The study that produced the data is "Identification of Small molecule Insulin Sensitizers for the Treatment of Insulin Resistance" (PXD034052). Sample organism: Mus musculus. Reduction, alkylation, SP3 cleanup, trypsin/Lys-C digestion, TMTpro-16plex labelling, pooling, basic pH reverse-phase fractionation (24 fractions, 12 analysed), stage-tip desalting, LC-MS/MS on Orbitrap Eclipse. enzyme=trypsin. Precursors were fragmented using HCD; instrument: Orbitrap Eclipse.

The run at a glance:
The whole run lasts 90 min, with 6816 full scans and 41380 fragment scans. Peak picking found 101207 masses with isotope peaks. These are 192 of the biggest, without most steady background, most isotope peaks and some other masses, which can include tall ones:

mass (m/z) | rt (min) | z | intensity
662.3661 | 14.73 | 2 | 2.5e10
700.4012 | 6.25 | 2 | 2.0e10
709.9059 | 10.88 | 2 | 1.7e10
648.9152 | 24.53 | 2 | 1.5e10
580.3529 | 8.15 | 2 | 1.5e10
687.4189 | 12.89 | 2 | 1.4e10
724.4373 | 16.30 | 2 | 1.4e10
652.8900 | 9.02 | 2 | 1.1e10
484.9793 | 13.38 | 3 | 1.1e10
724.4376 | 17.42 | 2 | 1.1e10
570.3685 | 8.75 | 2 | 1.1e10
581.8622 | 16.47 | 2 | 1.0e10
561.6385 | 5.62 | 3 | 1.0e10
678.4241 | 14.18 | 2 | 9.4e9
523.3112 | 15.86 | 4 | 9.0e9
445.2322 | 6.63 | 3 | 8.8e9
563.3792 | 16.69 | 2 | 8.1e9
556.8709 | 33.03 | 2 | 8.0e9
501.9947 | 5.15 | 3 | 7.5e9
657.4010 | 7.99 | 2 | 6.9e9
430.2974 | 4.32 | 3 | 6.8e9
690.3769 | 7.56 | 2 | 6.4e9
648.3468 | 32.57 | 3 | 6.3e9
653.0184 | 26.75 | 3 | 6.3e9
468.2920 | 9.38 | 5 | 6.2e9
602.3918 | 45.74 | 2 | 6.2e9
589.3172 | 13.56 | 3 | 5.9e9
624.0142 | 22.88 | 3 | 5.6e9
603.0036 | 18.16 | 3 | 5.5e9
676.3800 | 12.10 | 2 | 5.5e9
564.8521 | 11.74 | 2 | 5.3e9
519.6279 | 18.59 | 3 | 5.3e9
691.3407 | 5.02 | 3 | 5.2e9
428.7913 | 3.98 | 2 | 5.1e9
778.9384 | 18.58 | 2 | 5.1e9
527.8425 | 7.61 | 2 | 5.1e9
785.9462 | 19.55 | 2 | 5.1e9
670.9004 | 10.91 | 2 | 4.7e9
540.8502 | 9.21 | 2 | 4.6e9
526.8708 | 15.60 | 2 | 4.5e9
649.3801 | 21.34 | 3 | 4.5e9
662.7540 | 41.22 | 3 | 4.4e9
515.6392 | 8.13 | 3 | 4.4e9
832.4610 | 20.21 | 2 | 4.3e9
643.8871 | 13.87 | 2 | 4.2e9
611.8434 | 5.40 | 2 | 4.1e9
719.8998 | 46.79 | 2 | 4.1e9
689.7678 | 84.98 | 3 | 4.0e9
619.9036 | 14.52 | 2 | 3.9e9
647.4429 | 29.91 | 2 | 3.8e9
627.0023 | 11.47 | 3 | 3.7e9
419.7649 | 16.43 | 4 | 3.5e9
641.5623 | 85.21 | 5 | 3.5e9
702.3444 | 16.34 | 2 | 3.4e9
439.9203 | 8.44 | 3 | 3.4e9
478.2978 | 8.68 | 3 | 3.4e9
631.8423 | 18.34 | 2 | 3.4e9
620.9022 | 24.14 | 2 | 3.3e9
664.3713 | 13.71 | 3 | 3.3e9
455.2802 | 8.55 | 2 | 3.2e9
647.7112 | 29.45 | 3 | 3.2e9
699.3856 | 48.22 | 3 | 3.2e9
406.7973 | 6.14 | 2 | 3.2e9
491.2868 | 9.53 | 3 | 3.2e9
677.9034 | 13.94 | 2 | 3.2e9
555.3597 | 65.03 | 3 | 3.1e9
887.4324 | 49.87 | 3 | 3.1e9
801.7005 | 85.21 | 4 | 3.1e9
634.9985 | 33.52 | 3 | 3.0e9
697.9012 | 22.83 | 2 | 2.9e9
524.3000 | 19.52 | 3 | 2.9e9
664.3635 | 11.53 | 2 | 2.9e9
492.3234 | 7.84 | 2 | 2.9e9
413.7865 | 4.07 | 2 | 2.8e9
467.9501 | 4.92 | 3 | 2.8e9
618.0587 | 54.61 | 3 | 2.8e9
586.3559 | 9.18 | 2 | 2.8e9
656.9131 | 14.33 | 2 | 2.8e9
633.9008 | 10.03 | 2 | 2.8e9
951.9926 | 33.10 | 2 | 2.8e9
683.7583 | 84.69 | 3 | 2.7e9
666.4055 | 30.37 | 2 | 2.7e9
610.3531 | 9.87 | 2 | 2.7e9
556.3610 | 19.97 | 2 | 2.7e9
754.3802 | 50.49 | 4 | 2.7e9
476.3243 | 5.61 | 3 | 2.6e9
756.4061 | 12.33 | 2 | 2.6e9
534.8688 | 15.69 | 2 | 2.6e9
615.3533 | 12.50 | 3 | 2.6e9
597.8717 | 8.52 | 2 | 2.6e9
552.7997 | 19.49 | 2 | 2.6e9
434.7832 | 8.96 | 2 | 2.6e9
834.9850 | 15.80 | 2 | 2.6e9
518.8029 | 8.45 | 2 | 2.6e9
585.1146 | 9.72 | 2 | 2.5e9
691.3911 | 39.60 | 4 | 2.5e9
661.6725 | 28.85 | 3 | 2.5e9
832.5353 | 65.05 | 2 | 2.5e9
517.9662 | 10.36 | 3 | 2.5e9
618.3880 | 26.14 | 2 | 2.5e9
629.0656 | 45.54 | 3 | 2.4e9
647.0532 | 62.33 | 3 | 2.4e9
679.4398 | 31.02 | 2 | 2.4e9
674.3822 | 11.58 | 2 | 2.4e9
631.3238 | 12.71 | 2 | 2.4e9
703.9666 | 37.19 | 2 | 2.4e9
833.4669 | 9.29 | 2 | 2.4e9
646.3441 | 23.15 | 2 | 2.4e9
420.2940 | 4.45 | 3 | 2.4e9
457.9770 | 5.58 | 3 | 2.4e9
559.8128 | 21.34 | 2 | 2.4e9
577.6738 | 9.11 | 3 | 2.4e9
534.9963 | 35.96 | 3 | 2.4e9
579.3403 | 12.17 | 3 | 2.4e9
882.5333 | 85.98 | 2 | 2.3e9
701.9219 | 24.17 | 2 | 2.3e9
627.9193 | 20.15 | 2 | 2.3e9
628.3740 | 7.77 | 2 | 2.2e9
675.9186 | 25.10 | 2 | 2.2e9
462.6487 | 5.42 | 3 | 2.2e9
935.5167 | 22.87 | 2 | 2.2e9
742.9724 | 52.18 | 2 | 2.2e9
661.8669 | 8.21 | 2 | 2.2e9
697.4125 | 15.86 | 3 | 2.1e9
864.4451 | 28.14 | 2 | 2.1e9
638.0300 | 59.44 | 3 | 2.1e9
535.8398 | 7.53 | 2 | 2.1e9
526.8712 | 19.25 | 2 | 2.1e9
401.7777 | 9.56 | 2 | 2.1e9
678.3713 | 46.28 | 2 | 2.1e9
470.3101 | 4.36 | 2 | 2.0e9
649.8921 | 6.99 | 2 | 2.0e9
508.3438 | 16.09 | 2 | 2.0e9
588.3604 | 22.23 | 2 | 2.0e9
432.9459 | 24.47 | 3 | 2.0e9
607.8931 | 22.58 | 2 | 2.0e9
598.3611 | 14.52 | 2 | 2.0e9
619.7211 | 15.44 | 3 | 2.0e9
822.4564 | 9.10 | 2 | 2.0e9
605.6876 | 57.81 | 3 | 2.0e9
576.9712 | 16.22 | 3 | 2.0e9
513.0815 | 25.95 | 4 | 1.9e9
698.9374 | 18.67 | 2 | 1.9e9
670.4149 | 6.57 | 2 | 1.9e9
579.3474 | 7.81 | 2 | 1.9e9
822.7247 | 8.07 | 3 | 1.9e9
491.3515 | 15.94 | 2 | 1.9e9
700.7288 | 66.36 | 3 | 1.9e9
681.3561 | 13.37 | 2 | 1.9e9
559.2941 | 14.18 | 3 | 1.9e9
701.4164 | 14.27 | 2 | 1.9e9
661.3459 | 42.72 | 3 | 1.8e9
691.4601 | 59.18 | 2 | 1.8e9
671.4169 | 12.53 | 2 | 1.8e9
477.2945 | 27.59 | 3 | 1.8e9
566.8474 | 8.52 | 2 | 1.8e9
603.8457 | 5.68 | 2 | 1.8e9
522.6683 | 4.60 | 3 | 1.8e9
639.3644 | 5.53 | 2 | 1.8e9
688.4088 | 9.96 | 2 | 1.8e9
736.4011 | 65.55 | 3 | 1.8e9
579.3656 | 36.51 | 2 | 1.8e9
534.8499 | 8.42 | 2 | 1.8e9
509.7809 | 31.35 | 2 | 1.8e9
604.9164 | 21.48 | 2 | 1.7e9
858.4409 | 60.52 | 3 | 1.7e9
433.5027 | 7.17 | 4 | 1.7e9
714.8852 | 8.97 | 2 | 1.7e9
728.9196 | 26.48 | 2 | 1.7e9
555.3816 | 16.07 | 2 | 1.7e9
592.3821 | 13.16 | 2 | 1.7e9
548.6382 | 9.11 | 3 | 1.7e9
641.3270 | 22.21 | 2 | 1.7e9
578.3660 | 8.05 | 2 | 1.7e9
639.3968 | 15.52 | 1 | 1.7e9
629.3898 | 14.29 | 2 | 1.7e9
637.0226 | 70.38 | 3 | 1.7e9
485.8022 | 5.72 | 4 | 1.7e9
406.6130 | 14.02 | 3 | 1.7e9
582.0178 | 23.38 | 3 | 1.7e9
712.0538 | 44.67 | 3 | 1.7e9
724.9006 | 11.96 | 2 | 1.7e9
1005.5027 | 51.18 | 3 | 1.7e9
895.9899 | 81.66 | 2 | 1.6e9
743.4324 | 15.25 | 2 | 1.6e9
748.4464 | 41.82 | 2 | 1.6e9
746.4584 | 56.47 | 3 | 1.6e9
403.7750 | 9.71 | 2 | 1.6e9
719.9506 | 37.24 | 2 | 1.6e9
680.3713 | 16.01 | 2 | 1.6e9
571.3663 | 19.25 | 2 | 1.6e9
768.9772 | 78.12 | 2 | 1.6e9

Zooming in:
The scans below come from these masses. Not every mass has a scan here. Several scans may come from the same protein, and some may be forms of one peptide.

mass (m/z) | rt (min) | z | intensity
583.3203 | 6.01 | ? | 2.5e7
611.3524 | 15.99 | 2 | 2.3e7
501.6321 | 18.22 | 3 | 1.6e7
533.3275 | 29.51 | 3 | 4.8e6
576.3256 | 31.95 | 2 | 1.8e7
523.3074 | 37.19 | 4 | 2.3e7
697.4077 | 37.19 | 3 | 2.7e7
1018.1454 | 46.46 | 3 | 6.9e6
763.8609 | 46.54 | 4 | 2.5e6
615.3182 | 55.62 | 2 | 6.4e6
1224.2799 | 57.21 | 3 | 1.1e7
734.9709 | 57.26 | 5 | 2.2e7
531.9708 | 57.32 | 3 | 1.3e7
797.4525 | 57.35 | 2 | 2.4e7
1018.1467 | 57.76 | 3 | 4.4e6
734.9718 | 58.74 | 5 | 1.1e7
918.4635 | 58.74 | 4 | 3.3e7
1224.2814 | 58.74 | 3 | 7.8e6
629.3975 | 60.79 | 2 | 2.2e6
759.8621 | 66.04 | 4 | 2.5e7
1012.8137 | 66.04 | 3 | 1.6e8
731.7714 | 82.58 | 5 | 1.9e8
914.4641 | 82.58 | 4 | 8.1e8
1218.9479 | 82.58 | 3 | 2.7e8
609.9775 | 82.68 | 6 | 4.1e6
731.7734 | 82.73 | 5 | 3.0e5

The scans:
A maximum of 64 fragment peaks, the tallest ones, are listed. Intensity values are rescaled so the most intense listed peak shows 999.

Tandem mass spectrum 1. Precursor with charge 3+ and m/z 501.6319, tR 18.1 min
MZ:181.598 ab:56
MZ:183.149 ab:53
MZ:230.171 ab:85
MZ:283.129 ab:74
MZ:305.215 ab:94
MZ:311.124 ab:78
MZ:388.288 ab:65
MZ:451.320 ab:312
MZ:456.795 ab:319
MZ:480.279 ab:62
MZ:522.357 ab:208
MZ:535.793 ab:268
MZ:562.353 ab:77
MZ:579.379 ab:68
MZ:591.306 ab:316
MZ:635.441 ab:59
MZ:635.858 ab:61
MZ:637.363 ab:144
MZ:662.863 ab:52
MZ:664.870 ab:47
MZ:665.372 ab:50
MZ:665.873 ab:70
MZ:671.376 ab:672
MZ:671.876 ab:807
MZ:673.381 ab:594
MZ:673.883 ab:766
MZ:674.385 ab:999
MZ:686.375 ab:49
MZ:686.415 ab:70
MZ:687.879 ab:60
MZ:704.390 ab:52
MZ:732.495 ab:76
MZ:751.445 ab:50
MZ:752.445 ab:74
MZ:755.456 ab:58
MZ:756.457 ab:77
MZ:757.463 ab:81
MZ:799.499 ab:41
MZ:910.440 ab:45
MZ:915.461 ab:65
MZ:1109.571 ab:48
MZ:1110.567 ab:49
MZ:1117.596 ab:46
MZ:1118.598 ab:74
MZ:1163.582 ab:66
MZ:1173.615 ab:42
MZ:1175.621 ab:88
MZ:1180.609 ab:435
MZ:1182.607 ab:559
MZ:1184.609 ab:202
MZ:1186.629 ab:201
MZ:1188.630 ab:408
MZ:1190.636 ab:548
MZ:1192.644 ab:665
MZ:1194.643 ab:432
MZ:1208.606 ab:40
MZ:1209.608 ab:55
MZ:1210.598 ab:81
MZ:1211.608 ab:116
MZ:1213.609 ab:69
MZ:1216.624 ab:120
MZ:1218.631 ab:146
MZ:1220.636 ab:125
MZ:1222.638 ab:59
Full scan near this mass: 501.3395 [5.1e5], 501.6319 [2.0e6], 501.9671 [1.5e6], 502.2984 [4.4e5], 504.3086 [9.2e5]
Ions assigned: no ion series assigned
Interpretation: not identified

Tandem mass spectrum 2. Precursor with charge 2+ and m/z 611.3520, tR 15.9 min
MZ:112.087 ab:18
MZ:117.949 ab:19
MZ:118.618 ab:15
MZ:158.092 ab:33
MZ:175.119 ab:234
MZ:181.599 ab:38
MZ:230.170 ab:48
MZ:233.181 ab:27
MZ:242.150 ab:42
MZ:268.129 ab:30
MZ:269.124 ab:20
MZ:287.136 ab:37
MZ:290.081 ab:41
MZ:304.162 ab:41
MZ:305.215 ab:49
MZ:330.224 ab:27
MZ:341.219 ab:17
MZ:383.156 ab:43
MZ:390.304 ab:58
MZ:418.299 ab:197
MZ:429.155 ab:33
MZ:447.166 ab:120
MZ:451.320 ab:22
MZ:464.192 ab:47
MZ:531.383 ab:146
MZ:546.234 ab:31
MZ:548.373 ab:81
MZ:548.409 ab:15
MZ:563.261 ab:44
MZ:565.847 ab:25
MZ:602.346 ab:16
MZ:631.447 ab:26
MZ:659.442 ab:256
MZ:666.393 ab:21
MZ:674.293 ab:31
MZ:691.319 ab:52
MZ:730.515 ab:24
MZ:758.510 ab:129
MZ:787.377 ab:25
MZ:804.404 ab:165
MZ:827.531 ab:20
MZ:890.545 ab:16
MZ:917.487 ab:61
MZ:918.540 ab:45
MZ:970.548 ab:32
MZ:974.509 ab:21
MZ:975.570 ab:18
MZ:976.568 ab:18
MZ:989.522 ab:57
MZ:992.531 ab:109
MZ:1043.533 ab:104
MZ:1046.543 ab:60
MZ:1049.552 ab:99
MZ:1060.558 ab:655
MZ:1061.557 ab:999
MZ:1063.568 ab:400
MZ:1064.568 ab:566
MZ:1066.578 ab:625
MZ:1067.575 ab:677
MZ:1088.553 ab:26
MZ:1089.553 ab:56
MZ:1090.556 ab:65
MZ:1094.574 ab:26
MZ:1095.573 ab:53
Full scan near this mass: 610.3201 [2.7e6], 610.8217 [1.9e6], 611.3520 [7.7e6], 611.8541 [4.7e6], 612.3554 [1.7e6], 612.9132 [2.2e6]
Ions assigned:
175.119	y(1)
304.162	y(2)
464.192	y(3)
563.261	y(4)
691.319	y(5)
804.404	y(6)
418.299	b(1)
531.383	b(2)
659.442	b(3)
758.510	b(4)
918.540	b(5)
158.092	y(1)-NH3
287.136	y(2)-NH3
447.166	y(3)-NH3
546.234	y(4)-NH3
674.293	y(5)-NH3
787.377	y(6)-NH3
390.304	a(1)
631.447	a(3)
730.515	a(4)
890.545	a(5)
602.346	p-H2O++
341.219	int. LQV
112.087	imm(R-NH3)
305.215	cleaved tag
Interpretation: [+304.2071]-LLQVC[+57.0215]ER (confidence 99%)
Source protein: Vinculin (Vcl, Q64727)

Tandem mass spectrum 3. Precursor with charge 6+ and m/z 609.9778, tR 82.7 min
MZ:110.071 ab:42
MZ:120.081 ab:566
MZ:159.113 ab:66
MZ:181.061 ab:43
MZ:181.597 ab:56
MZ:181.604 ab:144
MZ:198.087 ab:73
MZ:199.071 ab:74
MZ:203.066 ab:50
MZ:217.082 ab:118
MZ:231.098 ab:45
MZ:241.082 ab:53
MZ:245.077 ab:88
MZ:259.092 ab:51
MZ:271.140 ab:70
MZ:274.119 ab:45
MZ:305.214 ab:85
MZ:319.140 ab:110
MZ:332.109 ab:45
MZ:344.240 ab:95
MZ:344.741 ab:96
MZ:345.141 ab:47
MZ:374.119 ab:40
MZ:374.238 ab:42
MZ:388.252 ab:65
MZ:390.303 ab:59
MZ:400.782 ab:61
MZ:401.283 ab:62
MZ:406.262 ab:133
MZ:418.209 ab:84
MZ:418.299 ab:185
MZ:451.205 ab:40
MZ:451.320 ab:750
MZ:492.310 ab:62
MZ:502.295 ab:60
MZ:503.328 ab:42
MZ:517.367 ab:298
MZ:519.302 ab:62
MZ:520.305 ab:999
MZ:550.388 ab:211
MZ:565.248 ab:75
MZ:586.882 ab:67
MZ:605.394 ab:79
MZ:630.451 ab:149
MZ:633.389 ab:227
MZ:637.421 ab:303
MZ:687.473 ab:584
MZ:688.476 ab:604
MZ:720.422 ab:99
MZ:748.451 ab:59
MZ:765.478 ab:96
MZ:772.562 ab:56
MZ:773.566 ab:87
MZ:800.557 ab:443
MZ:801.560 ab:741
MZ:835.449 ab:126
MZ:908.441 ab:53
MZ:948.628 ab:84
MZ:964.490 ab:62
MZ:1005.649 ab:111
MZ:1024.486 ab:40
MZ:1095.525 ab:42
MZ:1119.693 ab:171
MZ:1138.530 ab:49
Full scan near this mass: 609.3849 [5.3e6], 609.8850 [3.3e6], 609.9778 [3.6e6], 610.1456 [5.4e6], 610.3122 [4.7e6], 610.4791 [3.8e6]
Ions assigned:
451.320	y(1)
550.388	y(2)
637.421	y(3)
765.478	y(4)
406.262	b(1)
520.305	b(2)
633.389	b(3)
720.422	b(4)
835.449	b(5)
964.490	b(6)
748.451	y(4)-NH3
374.238	y(4)-H2O++
502.295	b(2)-H2O
492.310	a(2)
605.394	a(3)
332.109	int. SDE
345.141	int. SEQ
374.119	int. DEE
451.205	int. HNAQ
110.071	imm(H)
305.214	cleaved tag
Interpretation: [+304.2071]-TNISDEESEQATEMLVHNAQNLMQSVK[+304.2071] (confidence 90%)
Source protein: Vinculin (Vcl, Q64727)

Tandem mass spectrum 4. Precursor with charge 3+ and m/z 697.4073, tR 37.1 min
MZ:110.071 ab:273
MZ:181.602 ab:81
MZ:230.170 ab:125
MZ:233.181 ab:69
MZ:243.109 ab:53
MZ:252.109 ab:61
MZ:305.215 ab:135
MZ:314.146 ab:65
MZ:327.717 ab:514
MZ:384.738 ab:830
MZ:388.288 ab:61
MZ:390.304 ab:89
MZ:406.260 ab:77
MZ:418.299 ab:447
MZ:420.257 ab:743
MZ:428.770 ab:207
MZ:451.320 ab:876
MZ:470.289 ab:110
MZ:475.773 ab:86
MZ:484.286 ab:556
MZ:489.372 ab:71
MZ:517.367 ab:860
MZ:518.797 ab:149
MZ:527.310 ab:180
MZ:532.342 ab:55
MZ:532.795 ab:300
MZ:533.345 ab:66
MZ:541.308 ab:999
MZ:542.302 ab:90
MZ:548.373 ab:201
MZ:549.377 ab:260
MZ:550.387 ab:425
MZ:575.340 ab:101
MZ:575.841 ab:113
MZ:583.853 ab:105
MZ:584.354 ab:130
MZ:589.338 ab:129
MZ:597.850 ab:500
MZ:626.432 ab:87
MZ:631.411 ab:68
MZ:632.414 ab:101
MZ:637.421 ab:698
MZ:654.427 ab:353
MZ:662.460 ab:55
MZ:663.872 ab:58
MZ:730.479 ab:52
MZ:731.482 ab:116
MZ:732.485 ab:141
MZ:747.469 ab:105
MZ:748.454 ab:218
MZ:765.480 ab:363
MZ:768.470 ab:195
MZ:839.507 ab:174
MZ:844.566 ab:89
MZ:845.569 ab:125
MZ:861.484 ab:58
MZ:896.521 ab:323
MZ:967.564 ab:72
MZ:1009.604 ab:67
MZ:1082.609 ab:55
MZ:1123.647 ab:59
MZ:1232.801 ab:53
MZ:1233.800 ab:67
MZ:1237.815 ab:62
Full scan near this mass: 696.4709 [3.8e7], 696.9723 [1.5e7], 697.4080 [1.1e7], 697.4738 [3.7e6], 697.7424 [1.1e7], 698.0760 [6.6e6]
Against scan 3, this peptide measures about 1564.62 Da lighter. Shared peaks include scan 3's y(1), y(2), y(3) and y(4).
Ions assigned:
451.320	y(1)
550.387	y(2)
637.421	y(3)
765.480	y(4)
896.521	y(5)
1009.604	y(6)
1123.647	y(7)
418.299	b(1)
517.367	b(2)
654.427	b(3)
327.717	b(3)++
768.470	b(4)
384.738	b(4)++
839.507	b(5)
420.257	b(5)++
967.564	b(6)
484.286	b(6)++
541.308	b(7)++
597.850	b(8)++
747.469	y(4)-H2O
748.454	y(4)-NH3
475.773	b(6)-NH3++
532.795	b(7)-NH3++
589.338	b(8)-NH3++
390.304	a(1)
489.372	a(2)
626.432	a(3)
243.109	int. QN
252.109	int. HN
314.146	int. NAQ
110.071	imm(H)
305.215	cleaved tag
Interpretation: [+304.2071]-LVHNAQNLMQSVK[+304.2071] (confidence 99%)
Source protein: Vinculin (Vcl, Q64727)

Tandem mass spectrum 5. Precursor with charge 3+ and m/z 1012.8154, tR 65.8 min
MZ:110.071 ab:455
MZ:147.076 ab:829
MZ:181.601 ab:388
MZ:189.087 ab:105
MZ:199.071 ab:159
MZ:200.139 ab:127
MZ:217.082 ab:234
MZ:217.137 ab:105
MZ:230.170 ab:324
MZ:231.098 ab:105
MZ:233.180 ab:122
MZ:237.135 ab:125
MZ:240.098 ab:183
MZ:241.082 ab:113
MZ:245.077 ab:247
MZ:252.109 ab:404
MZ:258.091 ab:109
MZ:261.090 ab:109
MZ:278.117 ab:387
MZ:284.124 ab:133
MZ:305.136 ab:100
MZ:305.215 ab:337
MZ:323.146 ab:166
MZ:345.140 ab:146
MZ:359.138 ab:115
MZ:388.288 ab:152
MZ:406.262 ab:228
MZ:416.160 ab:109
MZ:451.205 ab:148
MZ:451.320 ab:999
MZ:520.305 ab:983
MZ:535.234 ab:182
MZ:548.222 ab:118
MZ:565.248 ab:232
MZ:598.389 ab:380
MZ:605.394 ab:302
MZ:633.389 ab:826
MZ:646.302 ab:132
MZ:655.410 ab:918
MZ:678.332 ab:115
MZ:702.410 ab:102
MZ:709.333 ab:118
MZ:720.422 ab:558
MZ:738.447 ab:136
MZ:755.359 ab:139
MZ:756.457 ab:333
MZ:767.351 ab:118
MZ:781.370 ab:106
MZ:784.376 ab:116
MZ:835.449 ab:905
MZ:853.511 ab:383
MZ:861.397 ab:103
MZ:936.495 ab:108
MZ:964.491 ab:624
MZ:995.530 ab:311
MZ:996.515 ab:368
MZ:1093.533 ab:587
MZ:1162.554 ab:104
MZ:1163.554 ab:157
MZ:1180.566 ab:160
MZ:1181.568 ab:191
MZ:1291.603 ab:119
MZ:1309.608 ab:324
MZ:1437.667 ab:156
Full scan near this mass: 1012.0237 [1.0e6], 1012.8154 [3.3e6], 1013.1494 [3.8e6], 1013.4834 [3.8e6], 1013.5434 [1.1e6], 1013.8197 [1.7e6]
Against scan 3, the neutral mass is about 618.40 Da lighter. Recurring here: scan 3's b(1), b(2), b(3), b(4), b(5) and b(6). Moved by the same mass: scan 3's y(4) to 147.076 (y(1) here).
Ions assigned:
147.076	y(1)
278.117	y(2)
406.262	b(1)
520.305	b(2)
633.389	b(3)
720.422	b(4)
835.449	b(5)
964.491	b(6)
1093.533	b(7)
1180.566	b(8)
1309.608	b(9)
1437.667	b(10)
261.090	y(2)-NH3
702.410	b(4)-H2O
1162.554	b(8)-H2O
1291.603	b(9)-H2O
605.394	a(3)
936.495	a(6)
189.087	int. ES-CO
199.071	int. ES-H2O
217.082	int. ES
231.098	int. TE
237.135	int. VH
245.077	int. DE
252.109	int. HN
323.146	int. HNA
345.140	int. SEQ
451.205	int. HNAQ
110.071	imm(H)
305.215	cleaved tag
1181.568	b(8) isotope
Interpretation: [+304.2071]-TNISDEESEQATEMLVHNAQNLMQ (confidence 99%)
Source protein: Vinculin (Vcl, Q64727)

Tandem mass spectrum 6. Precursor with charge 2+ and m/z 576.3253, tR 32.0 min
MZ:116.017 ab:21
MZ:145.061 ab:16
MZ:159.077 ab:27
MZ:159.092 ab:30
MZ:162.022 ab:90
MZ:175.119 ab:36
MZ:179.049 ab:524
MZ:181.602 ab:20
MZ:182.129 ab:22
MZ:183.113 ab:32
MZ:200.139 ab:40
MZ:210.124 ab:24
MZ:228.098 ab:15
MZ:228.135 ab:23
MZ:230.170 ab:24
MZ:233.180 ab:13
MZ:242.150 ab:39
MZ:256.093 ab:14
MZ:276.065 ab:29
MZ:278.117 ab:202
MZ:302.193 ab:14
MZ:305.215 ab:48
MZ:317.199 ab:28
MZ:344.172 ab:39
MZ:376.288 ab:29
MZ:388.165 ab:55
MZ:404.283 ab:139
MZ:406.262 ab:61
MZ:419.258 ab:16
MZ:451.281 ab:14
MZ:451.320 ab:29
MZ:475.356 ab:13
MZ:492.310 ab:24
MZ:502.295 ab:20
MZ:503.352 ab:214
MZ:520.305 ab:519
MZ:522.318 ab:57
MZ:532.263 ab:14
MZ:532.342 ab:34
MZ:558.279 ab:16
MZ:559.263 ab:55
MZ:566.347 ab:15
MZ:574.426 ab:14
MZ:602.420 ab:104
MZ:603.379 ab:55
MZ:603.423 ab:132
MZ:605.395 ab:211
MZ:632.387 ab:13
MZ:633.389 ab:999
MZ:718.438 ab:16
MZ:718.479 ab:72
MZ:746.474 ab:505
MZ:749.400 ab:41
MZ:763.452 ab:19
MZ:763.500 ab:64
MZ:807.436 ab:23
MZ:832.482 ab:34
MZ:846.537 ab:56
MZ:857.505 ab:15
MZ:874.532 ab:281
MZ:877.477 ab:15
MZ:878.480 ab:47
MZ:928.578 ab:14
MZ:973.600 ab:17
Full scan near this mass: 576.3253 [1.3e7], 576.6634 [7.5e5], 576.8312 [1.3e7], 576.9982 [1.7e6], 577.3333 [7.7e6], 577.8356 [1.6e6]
Ions assigned:
179.049	y(1)
278.117	y(2)
406.262	b(1)
520.305	b(2)
633.389	b(3)
746.474	b(4)
874.532	b(5)
973.600	b(6)
388.165	y(3)-H2O
502.295	b(2)-H2O
857.505	b(5)-NH3
492.310	a(2)
605.395	a(3)
718.479	a(4)
846.537	a(5)
200.139	int. NL-CO
228.135	int. NL
242.150	int. LQ
305.215	cleaved tag
Interpretation: [+304.2071]-TNLLQVC[+57.0215] (confidence 99%)
Source protein: Vinculin (Vcl, Q64727)

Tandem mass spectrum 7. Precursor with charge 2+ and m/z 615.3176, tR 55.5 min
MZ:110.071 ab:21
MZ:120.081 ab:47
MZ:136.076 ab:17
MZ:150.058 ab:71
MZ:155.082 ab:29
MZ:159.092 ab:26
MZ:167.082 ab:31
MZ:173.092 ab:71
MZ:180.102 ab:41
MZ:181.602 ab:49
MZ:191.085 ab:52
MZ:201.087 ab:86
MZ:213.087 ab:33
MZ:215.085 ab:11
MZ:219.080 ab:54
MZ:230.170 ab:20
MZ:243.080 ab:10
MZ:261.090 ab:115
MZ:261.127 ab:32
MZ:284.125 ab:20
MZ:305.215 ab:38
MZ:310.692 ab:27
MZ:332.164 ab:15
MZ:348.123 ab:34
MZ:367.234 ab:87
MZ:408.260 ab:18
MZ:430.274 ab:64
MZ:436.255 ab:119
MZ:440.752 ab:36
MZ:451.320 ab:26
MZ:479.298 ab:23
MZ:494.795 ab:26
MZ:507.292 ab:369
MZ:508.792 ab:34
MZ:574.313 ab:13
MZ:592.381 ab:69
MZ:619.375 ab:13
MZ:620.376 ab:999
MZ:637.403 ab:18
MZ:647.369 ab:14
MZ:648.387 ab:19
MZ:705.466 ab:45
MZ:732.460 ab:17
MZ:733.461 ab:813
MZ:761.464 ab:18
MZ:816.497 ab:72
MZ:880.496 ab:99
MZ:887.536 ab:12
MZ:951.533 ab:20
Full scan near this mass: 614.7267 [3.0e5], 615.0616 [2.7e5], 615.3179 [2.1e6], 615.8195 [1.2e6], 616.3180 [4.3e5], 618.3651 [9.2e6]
Ions assigned:
150.058	y(1)
436.255	b(1)
507.292	b(2)
620.376	b(3)
733.461	b(4)
880.496	b(5)
951.533	b(6)
261.090	y(2)-H2O
816.497	b(5)-CH4SO
887.536	b(6)-CH4SO
408.260	a(1)
479.298	a(2)
592.381	a(3)
705.466	a(4)
173.092	int. AE-CO
191.085	int. M[+15.9949]A-CO
201.087	int. AE
219.080	int. M[+15.9949]A
261.127	int. LM[+15.9949]
332.164	int. LM[+15.9949]A
348.123	int. M[+15.9949]AE
305.215	cleaved tag
Interpretation: [+304.2071]-MALLM[+15.9949]AEM (confidence 99%)
Source protein: Vinculin (Vcl, Q64727)

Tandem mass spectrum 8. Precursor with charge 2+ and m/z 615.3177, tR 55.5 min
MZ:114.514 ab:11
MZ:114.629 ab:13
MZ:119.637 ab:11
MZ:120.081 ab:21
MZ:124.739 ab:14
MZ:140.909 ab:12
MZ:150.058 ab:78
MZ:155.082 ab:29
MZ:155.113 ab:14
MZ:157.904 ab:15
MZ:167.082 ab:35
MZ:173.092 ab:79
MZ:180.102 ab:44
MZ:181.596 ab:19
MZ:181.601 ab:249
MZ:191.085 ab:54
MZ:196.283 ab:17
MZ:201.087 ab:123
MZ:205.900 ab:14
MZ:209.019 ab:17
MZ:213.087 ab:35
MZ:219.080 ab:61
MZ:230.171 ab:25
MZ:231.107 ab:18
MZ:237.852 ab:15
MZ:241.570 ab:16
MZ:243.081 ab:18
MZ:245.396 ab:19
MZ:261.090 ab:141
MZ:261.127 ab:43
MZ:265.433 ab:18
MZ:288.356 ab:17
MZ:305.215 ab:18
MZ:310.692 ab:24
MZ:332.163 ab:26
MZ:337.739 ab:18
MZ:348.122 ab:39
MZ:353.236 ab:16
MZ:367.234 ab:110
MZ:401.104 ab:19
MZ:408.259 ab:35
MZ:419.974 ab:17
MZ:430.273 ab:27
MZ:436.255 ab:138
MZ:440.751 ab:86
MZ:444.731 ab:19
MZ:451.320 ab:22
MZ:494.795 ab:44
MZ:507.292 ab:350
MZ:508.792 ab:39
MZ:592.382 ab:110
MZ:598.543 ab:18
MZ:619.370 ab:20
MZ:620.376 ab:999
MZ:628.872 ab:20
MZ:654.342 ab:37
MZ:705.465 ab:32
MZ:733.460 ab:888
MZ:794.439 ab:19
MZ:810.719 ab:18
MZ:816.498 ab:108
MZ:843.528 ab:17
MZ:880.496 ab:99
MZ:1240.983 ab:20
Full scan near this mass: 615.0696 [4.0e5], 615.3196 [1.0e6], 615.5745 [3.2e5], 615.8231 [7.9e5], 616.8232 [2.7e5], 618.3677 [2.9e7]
The same precursor as scan 7 and at about the same time. The peaks in common include scan 7's b(1), b(2), b(3), b(4), b(5) and y(1).
Ions assigned:
150.058	y(1)
436.255	b(1)
507.292	b(2)
620.376	b(3)
733.460	b(4)
880.496	b(5)
261.090	y(2)-H2O
816.498	b(5)-CH4SO
408.259	a(1)
592.382	a(3)
705.465	a(4)
173.092	int. AE-CO
191.085	int. M[+15.9949]A-CO
201.087	int. AE
219.080	int. M[+15.9949]A
261.127	int. LM[+15.9949]
332.163	int. LM[+15.9949]A
348.122	int. M[+15.9949]AE
305.215	cleaved tag
Interpretation: [+304.2071]-MALLM[+15.9949]AEM (confidence 99%)
Source protein: Vinculin (Vcl, Q64727)

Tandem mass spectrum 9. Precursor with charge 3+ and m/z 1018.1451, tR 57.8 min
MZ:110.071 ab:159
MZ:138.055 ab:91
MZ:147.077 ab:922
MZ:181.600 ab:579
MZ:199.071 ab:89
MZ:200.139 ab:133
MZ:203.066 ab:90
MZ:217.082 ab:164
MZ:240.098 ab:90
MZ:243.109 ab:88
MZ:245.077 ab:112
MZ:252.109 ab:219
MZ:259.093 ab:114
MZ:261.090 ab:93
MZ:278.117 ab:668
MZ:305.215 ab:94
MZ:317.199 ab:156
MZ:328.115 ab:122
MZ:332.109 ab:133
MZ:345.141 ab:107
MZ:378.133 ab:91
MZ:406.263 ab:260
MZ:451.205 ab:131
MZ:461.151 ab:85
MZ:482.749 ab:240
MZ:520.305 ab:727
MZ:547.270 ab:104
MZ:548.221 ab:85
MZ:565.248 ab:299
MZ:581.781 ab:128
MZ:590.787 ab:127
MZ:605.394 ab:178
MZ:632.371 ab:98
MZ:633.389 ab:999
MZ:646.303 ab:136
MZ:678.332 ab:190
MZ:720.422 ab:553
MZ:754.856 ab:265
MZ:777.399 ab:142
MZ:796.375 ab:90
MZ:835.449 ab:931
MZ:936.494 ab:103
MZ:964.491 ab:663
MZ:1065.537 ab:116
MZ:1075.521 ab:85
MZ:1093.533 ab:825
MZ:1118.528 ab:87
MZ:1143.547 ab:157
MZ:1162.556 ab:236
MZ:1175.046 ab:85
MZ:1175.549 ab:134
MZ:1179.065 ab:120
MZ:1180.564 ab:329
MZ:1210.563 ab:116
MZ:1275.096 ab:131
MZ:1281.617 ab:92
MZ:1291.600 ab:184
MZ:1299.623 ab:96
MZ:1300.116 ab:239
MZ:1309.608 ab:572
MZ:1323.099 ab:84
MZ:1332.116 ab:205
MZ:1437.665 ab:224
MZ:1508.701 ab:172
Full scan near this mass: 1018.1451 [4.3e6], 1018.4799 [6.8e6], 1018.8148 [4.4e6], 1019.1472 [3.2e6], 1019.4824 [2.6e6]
Relative to scan 5, the neutral mass is about 15.99 Da heavier. The peaks in common include scan 5's b(5), b(6), b(7), b(8), b(9), b(10), y(1) and y(2).
Ions assigned:
147.077	y(1)
278.117	y(2)
406.263	b(1)
520.305	b(2)
633.389	b(3)
720.422	b(4)
835.449	b(5)
964.491	b(6)
1093.533	b(7)
1180.564	b(8)
1309.608	b(9)
1437.665	b(10)
1508.701	b(11)
1175.046	b(18)++
1210.563	b(19)++
261.090	y(2)-NH3
1075.521	b(7)-H2O
1162.556	b(8)-H2O
1291.600	b(9)-H2O
1323.099	b(21)-NH3++
605.394	a(3)
936.494	a(6)
1065.537	a(7)
1281.617	a(9)
199.071	int. ES-H2O
203.066	int. SD
217.082	int. ES
243.109	int. QN
245.077	int. DE
252.109	int. HN
259.093	int. EE
332.109	int. SDE
345.141	int. SEQ
378.133	int. TEM[+15.9949]
451.205	int. HNAQ
461.151	int. SDEE
110.071	imm(H)
305.215	cleaved tag
1175.549	b(18)++ isotope
Interpretation: [+304.2071]-TNISDEESEQATEM[+15.9949]LVHNAQNLMQ (confidence 98%)
Source protein: Vinculin (Vcl, Q64727)

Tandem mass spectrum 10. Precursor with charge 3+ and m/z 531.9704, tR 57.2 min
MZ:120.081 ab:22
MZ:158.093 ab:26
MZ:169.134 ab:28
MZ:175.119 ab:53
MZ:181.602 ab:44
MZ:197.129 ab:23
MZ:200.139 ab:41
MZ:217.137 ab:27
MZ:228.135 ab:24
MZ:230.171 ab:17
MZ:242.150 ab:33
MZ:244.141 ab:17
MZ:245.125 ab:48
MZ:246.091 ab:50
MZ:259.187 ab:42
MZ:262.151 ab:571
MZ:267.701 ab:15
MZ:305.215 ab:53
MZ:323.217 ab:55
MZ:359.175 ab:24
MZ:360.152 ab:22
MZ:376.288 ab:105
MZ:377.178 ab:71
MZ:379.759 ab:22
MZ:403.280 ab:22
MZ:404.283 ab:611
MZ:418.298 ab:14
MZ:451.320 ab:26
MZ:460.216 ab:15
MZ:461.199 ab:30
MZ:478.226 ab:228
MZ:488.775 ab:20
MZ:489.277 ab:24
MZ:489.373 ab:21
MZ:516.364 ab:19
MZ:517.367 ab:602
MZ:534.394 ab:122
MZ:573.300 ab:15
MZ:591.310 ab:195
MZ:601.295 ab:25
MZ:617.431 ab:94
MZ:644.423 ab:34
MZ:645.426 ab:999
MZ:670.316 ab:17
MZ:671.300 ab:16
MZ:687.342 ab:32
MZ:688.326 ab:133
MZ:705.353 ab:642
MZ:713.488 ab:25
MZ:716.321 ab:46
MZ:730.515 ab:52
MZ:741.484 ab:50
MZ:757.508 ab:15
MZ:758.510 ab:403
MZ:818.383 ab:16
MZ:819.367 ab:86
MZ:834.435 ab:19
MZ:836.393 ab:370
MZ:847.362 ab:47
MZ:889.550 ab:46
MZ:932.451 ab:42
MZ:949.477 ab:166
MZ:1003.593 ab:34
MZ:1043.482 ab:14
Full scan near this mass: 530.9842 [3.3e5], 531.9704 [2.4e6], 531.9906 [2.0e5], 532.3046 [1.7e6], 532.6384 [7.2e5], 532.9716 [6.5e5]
Ions assigned:
175.119	y(1)
262.151	y(2)
377.178	y(3)
478.226	y(4)
591.310	y(5)
705.353	y(6)
836.393	y(7)
949.477	y(8)
404.283	b(1)
517.367	b(2)
645.426	b(3)
758.510	b(4)
889.550	b(5)
1003.593	b(6)
158.093	y(1)-NH3
244.141	y(2)-H2O
245.125	y(2)-NH3
360.152	y(3)-NH3
460.216	y(4)-H2O
461.199	y(4)-NH3
573.300	y(5)-H2O
687.342	y(6)-H2O
688.326	y(6)-NH3
818.383	y(7)-H2O
819.367	y(7)-NH3
932.451	y(8)-NH3
741.484	b(4)-NH3
376.288	a(1)
489.373	a(2)
617.431	a(3)
730.515	a(4)
200.139	int. NL-CO
228.135	int. NL
242.150	int. LQ
246.091	int. MN
359.175	int. LMN
305.215	cleaved tag
Interpretation: [+304.2071]-VLQLMNLTDSR (confidence 99%)
Source protein: Exportin-7 (Xpo7, Q9EPK7)

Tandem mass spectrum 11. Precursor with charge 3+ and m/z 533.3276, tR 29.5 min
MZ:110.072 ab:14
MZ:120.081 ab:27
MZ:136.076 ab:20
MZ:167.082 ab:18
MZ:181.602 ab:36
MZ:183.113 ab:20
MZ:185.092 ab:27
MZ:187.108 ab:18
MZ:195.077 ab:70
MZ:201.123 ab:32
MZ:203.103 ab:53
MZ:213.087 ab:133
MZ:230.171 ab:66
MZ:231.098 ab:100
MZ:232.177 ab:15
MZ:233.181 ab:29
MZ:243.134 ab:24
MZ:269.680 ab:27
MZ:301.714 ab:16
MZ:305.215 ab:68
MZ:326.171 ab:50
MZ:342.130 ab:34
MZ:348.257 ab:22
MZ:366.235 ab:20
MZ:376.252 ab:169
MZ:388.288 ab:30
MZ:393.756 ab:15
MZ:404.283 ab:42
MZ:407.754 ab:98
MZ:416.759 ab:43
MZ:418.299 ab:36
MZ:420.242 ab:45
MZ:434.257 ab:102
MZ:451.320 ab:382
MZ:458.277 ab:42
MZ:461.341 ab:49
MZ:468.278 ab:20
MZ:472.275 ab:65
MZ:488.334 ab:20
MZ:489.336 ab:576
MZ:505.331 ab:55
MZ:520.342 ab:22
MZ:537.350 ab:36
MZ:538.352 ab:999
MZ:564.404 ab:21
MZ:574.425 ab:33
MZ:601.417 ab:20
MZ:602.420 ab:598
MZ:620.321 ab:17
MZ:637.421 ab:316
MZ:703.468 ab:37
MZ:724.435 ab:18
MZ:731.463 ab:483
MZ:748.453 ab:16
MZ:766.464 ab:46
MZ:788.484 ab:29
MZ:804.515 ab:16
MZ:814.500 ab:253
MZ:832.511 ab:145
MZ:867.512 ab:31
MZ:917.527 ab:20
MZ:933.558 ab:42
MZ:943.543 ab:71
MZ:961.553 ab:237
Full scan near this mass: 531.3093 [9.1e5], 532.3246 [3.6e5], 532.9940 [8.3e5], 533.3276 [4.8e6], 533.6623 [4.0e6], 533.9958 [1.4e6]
Ions assigned:
451.320	y(1)
538.352	y(2)
269.680	y(2)++
637.421	y(3)
766.464	y(4)
867.512	y(5)
434.257	y(5)++
376.252	b(1)
489.336	b(2)
602.420	b(3)
731.463	b(4)
832.511	b(5)
961.553	b(6)
520.342	y(2)-H2O
748.453	y(4)-H2O
814.500	b(5)-H2O
943.543	b(6)-H2O
348.257	a(1)
461.341	a(2)
574.425	a(3)
703.468	a(4)
804.515	a(5)
933.558	a(6)
187.108	int. VS
203.103	int. ET-CO
213.087	int. ET-H2O
231.098	int. ET
243.134	int. LE
305.215	cleaved tag
Interpretation: [+304.2071]-ALLETEVSK[+304.2071] (confidence 99%)
Source protein: AP-4 complex subunit sigma-1 (Ap4s1, Q9WVL1)

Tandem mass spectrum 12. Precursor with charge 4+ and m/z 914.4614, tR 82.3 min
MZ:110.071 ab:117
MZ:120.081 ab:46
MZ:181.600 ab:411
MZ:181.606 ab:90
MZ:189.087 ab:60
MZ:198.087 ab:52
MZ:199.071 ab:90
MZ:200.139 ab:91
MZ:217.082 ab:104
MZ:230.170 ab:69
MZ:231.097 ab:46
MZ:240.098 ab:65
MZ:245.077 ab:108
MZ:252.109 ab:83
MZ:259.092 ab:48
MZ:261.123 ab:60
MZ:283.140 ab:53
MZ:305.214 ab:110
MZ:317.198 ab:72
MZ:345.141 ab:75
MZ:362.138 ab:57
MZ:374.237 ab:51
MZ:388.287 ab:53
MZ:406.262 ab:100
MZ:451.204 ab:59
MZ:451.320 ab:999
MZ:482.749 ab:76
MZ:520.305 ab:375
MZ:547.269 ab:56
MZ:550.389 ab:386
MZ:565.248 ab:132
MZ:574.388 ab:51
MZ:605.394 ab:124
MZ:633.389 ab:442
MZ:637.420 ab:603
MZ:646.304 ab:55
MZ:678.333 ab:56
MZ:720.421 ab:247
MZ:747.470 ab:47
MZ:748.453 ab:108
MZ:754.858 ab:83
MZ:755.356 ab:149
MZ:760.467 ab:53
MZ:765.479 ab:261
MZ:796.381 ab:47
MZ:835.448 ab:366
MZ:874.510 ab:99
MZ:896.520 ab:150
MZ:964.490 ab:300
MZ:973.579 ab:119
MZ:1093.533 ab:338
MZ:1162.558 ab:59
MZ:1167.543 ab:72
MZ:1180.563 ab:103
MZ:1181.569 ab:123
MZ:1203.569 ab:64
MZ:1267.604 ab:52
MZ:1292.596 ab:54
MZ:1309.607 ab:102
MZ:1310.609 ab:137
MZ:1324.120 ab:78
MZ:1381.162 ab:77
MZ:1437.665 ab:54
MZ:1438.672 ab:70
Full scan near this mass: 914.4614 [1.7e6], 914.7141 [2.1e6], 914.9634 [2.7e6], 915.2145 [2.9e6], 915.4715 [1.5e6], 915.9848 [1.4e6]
Same neutral mass as scan 3, at another charge and at about the same time. Recurring here: that scan's b(3), b(4), b(5), b(6), y(1), y(2), y(3) and y(4).
Ions assigned:
451.320	y(1)
550.389	y(2)
637.420	y(3)
765.479	y(4)
896.520	y(5)
406.262	b(1)
520.305	b(2)
633.389	b(3)
720.421	b(4)
835.448	b(5)
964.490	b(6)
1093.533	b(7)
1180.563	b(8)
1309.607	b(9)
1437.665	b(10)
747.470	y(4)-H2O
748.453	y(4)-NH3
374.237	y(4)-H2O++
1162.558	b(8)-H2O
605.394	a(3)
189.087	int. ES-CO
199.071	int. ES-H2O
217.082	int. ES
231.097	int. TE
245.077	int. DE
252.109	int. HN
259.092	int. EE
345.141	int. SEQ
362.138	int. TEM
451.204	int. HNAQ
110.071	imm(H)
305.214	cleaved tag
1181.569	b(8) isotope
1310.609	b(9) isotope
1438.672	b(10) isotope
Interpretation: [+304.2071]-TNISDEESEQATEMLVHNAQNLMQSVK[+304.2071] (confidence 99%)
Source protein: Vinculin (Vcl, Q64727)

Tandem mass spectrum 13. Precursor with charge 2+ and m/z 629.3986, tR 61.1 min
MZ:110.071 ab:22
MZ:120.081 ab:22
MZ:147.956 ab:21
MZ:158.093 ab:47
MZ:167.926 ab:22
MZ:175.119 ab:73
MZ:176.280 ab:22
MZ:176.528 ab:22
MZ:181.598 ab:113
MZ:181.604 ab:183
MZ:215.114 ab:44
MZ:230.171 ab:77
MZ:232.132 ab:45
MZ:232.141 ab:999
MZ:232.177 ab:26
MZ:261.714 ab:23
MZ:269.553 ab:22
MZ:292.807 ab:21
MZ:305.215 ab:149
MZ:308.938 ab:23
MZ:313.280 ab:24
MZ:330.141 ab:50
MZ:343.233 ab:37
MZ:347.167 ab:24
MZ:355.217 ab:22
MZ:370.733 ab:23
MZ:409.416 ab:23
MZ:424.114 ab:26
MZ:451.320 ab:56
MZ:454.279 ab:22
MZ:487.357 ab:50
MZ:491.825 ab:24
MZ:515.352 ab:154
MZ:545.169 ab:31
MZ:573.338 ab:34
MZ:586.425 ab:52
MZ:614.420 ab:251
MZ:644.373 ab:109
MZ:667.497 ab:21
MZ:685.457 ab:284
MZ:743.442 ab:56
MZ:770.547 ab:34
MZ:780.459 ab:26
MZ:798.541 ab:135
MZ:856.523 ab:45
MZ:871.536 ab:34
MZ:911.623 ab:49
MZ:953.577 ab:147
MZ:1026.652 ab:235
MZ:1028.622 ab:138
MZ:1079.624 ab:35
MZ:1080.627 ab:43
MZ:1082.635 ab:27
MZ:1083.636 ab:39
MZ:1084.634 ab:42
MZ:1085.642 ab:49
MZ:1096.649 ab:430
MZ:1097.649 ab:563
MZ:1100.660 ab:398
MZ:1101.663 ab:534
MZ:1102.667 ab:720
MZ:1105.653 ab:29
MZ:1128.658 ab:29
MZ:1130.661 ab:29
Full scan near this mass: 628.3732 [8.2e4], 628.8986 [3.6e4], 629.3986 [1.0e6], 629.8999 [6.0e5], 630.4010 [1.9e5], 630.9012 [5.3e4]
Ions assigned:
175.119	y(1)
232.141	y(2)
347.167	y(3)
573.338	y(5)
644.373	y(6)
743.442	y(7)
856.523	y(8)
515.352	b(2)
614.420	b(3)
685.457	b(4)
798.541	b(5)
911.623	b(6)
1026.652	b(7)
158.093	y(1)-NH3
215.114	y(2)-NH3
330.141	y(3)-NH3
487.357	a(2)
586.425	a(3)
770.547	a(5)
305.215	cleaved tag
Interpretation: [+304.2071]-PLVALLDGR (confidence 99%)
Source protein: C-terminal-binding protein 1 (Ctbp1, O88712) (or a close relative)

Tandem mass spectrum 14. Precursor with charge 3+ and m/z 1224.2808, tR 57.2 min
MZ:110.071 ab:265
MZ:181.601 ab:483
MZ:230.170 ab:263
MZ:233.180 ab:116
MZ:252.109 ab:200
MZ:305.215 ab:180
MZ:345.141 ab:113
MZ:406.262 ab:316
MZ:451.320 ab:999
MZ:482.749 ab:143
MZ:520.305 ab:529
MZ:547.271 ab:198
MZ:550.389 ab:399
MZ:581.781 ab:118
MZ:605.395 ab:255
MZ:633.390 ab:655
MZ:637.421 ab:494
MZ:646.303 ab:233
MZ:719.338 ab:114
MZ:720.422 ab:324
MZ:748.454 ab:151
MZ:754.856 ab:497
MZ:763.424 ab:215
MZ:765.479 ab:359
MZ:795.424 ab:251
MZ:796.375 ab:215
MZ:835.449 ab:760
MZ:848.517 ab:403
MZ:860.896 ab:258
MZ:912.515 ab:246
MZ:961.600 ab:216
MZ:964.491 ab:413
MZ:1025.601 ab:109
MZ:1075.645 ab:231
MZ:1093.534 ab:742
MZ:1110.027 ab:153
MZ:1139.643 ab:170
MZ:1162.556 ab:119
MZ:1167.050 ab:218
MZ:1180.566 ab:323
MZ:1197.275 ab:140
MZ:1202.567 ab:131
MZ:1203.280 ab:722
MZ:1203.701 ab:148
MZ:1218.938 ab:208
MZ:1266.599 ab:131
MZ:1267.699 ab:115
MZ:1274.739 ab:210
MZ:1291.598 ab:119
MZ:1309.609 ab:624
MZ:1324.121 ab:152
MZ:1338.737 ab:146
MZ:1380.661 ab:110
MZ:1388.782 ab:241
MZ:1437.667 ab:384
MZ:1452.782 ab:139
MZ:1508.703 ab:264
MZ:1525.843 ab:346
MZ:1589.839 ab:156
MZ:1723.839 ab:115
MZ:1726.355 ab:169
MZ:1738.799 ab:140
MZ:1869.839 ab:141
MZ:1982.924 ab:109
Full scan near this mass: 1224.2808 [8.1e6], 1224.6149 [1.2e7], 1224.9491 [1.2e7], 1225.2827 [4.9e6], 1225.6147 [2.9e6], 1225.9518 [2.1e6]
Relative to scan 3, this peptide measures about 16.00 Da heavier. Shared peaks include that scan's b(3), b(4), b(5), b(6), y(1), y(2), y(3) and y(4).
Ions assigned:
451.320	y(1)
550.389	y(2)
637.421	y(3)
765.479	y(4)
912.515	y(5)
1025.601	y(6)
1139.643	y(7)
1267.699	y(8)
1338.737	y(9)
1452.782	y(10)
1589.839	y(11)
795.424	y(11)++
406.262	b(1)
520.305	b(2)
633.390	b(3)
720.422	b(4)
835.449	b(5)
964.491	b(6)
1093.534	b(7)
1180.566	b(8)
1309.609	b(9)
1437.667	b(10)
1508.703	b(11)
1738.799	b(13)
1869.839	b(14)
1982.924	b(15)
1110.027	b(17)++
1167.050	b(18)++
1202.567	b(19)++
1266.599	b(20)++
748.454	y(4)-NH3
848.517	y(5)-CH4SO
961.600	y(6)-CH4SO
1075.645	y(7)-CH4SO
1203.701	y(8)-CH4SO
1274.739	y(9)-CH4SO
1388.782	y(10)-CH4SO
1525.843	y(11)-CH4SO
763.424	y(11)-CH4SO++
1162.556	b(8)-H2O
1291.598	b(9)-H2O
605.395	a(3)
252.109	int. HN
345.141	int. SEQ
110.071	imm(H)
305.215	cleaved tag
Interpretation: [+304.2071]-TNISDEESEQATEMLVHNAQNLM[+15.9949]QSVK[+304.2071] (confidence 99%)
Source protein: Vinculin (Vcl, Q64727)

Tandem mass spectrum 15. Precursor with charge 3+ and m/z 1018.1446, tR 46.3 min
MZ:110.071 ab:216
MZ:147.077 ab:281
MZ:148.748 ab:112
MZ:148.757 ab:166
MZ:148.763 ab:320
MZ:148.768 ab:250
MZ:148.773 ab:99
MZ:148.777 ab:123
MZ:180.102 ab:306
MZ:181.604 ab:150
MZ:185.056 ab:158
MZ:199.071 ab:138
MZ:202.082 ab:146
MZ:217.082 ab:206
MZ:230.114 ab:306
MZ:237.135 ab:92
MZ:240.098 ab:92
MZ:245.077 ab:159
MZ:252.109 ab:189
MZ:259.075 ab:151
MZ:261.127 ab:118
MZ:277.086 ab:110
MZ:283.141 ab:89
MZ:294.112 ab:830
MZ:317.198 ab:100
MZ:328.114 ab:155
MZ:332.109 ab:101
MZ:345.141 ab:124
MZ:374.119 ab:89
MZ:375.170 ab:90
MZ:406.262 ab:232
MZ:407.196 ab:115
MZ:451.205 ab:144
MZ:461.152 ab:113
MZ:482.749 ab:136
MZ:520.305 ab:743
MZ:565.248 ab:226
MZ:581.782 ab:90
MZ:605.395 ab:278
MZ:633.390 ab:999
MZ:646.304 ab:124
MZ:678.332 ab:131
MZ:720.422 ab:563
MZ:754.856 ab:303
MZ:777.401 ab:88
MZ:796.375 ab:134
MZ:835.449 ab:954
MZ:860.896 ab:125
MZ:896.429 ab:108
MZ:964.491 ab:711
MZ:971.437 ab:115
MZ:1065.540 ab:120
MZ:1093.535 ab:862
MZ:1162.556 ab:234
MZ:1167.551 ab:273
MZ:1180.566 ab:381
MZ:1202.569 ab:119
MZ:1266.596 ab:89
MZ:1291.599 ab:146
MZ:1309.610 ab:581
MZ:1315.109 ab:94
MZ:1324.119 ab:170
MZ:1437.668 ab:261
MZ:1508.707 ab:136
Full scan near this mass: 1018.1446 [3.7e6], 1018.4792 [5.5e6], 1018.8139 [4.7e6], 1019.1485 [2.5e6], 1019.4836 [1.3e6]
Same precursor as scan 9, but 11 min earlier. A modification may sit on another residue here, which would move the fragments between the two sites. The peaks in common include scan 9's b(5), b(6), b(7), b(8), b(9), b(10), b(11) and y(1).
Ions assigned:
147.077	y(1)
294.112	y(2)
407.196	y(3)
971.437	y(8)
406.262	b(1)
520.305	b(2)
633.390	b(3)
720.422	b(4)
835.449	b(5)
964.491	b(6)
1093.535	b(7)
1180.566	b(8)
1309.610	b(9)
1437.668	b(10)
1508.707	b(11)
1202.569	b(19)++
1266.596	b(20)++
230.114	y(2)-CH4SO
277.086	y(2)-NH3
1162.556	b(8)-H2O
1291.599	b(9)-H2O
1315.109	b(21)-NH3++
605.395	a(3)
1065.540	a(7)
199.071	int. ES-H2O
217.082	int. ES
237.135	int. VH
245.077	int. DE
252.109	int. HN
261.127	int. LM[+15.9949]
332.109	int. SDE
345.141	int. SEQ
374.119	int. DEE
375.170	int. NLM[+15.9949]
451.205	int. HNAQ
461.152	int. SDEE
110.071	imm(H)
Interpretation: [+304.2071]-TNISDEESEQATEMLVHNAQNLM[+15.9949]Q (confidence 99%)
Source protein: Vinculin (Vcl, Q64727)

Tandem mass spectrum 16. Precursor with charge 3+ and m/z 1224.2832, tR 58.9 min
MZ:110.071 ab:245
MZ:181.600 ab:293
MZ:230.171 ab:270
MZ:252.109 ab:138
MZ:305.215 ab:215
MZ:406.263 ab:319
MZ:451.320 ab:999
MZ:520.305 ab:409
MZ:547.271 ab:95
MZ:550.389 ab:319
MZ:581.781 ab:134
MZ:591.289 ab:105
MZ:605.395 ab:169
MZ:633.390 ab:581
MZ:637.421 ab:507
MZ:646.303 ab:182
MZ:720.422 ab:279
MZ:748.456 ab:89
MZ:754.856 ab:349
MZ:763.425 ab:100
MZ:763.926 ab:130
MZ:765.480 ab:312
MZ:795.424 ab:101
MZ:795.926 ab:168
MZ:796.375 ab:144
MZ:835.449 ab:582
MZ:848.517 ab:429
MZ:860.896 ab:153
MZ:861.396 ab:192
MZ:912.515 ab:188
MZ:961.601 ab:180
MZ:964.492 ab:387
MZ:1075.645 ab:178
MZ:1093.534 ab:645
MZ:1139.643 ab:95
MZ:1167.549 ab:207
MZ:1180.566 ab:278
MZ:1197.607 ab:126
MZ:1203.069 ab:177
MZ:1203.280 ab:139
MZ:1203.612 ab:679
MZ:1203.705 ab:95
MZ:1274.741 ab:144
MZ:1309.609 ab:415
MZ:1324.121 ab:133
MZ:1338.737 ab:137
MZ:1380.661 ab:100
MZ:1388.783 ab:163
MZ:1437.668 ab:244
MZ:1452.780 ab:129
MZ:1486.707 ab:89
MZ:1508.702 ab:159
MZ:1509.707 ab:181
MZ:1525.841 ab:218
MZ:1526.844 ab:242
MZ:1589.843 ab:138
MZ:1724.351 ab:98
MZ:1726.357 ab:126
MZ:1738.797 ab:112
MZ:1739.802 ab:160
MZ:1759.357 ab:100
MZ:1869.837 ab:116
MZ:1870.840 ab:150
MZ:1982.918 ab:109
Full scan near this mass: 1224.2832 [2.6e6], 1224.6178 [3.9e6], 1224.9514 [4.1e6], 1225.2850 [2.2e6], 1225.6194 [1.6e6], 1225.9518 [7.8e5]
Same precursor as scan 14, but 2 min later. Recurring here: that scan's y(3), y(4), y(5), y(7), y(9), y(10), y(11) and y(11)++.
Ions assigned:
451.320	y(1)
550.389	y(2)
637.421	y(3)
765.480	y(4)
912.515	y(5)
1139.643	y(7)
1338.737	y(9)
1452.780	y(10)
1589.843	y(11)
795.424	y(11)++
406.263	b(1)
520.305	b(2)
633.390	b(3)
720.422	b(4)
835.449	b(5)
964.492	b(6)
1093.534	b(7)
1180.566	b(8)
1309.609	b(9)
1437.668	b(10)
1508.702	b(11)
1738.797	b(13)
1869.837	b(14)
1982.918	b(15)
748.456	y(4)-NH3
848.517	y(5)-CH4SO
961.601	y(6)-CH4SO
1075.645	y(7)-CH4SO
1203.705	y(8)-CH4SO
1274.741	y(9)-CH4SO
1388.783	y(10)-CH4SO
1525.841	y(11)-CH4SO
763.425	y(11)-CH4SO++
605.395	a(3)
252.109	int. HN
110.071	imm(H)
305.215	cleaved tag
763.926	y(11)-CH4SO++ isotope
795.926	y(11)++ isotope
1509.707	b(11) isotope
1526.844	y(11)-CH4SO isotope
1739.802	b(13) isotope
1870.840	b(14) isotope
Interpretation: [+304.2071]-TNISDEESEQATEMLVHNAQNLM[+15.9949]QSVK[+304.2071] (confidence 99%)
Source protein: Vinculin (Vcl, Q64727)

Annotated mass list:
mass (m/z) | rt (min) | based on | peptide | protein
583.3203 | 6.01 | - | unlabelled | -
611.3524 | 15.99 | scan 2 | [+304.2071]-LLQVC[+57.0215]ER | Vcl
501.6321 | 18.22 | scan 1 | unlabelled | -
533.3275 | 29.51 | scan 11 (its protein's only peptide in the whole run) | [+304.2071]-ALLETEVSK[+304.2071] | Ap4s1 (rests on one peptide)
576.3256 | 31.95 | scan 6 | [+304.2071]-TNLLQVC[+57.0215] | Vcl
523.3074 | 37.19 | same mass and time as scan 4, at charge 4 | [+304.2071]-LVHNAQNLMQSVK[+304.2071] | Vcl
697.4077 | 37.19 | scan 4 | [+304.2071]-LVHNAQNLMQSVK[+304.2071] | Vcl
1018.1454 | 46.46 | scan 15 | [+304.2071]-TNISDEESEQATEMLVHNAQNLM[+15.9949]Q | Vcl
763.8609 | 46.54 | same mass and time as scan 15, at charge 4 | [+304.2071]-TNISDEESEQATEMLVHNAQNLM[+15.9949]Q | Vcl
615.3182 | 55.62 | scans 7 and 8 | [+304.2071]-MALLM[+15.9949]AEM | Vcl
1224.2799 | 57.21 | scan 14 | [+304.2071]-TNISDEESEQATEMLVHNAQNLM[+15.9949]QSVK[+304.2071] | Vcl
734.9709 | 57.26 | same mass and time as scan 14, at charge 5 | [+304.2071]-TNISDEESEQATEMLVHNAQNLM[+15.9949]QSVK[+304.2071] | Vcl
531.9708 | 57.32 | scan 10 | [+304.2071]-VLQLMNLTDSR | Xpo7
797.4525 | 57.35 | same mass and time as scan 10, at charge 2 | [+304.2071]-VLQLMNLTDSR | Xpo7
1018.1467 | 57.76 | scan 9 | [+304.2071]-TNISDEESEQATEM[+15.9949]LVHNAQNLMQ | Vcl
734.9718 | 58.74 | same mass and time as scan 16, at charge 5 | [+304.2071]-TNISDEESEQATEMLVHNAQNLM[+15.9949]QSVK[+304.2071] | Vcl
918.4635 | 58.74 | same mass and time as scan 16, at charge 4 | [+304.2071]-TNISDEESEQATEMLVHNAQNLM[+15.9949]QSVK[+304.2071] | Vcl
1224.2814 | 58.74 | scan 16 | [+304.2071]-TNISDEESEQATEMLVHNAQNLM[+15.9949]QSVK[+304.2071] | Vcl
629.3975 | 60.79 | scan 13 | [+304.2071]-PLVALLDGR | Ctbp1 (or a close relative)
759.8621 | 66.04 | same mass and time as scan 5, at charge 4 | [+304.2071]-TNISDEESEQATEMLVHNAQNLMQ | Vcl
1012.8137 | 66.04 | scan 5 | [+304.2071]-TNISDEESEQATEMLVHNAQNLMQ | Vcl
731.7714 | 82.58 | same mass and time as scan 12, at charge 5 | [+304.2071]-TNISDEESEQATEMLVHNAQNLMQSVK[+304.2071] | Vcl
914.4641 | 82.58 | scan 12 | [+304.2071]-TNISDEESEQATEMLVHNAQNLMQSVK[+304.2071] | Vcl
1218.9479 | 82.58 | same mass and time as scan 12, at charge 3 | [+304.2071]-TNISDEESEQATEMLVHNAQNLMQSVK[+304.2071] | Vcl
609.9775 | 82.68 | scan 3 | [+304.2071]-TNISDEESEQATEMLVHNAQNLMQSVK[+304.2071] | Vcl
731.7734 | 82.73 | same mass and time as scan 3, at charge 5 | [+304.2071]-TNISDEESEQATEMLVHNAQNLMQSVK[+304.2071] | Vcl

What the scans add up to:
- Scans 2, 3, 4, 5, 6, 7, 8, 9, 12, 14, 15 and 16: 6 peptides of Vinculin (Vcl, Q64727). These scans cover residues 926-933, 979-987 and 1009-1035 of its 1066 residues.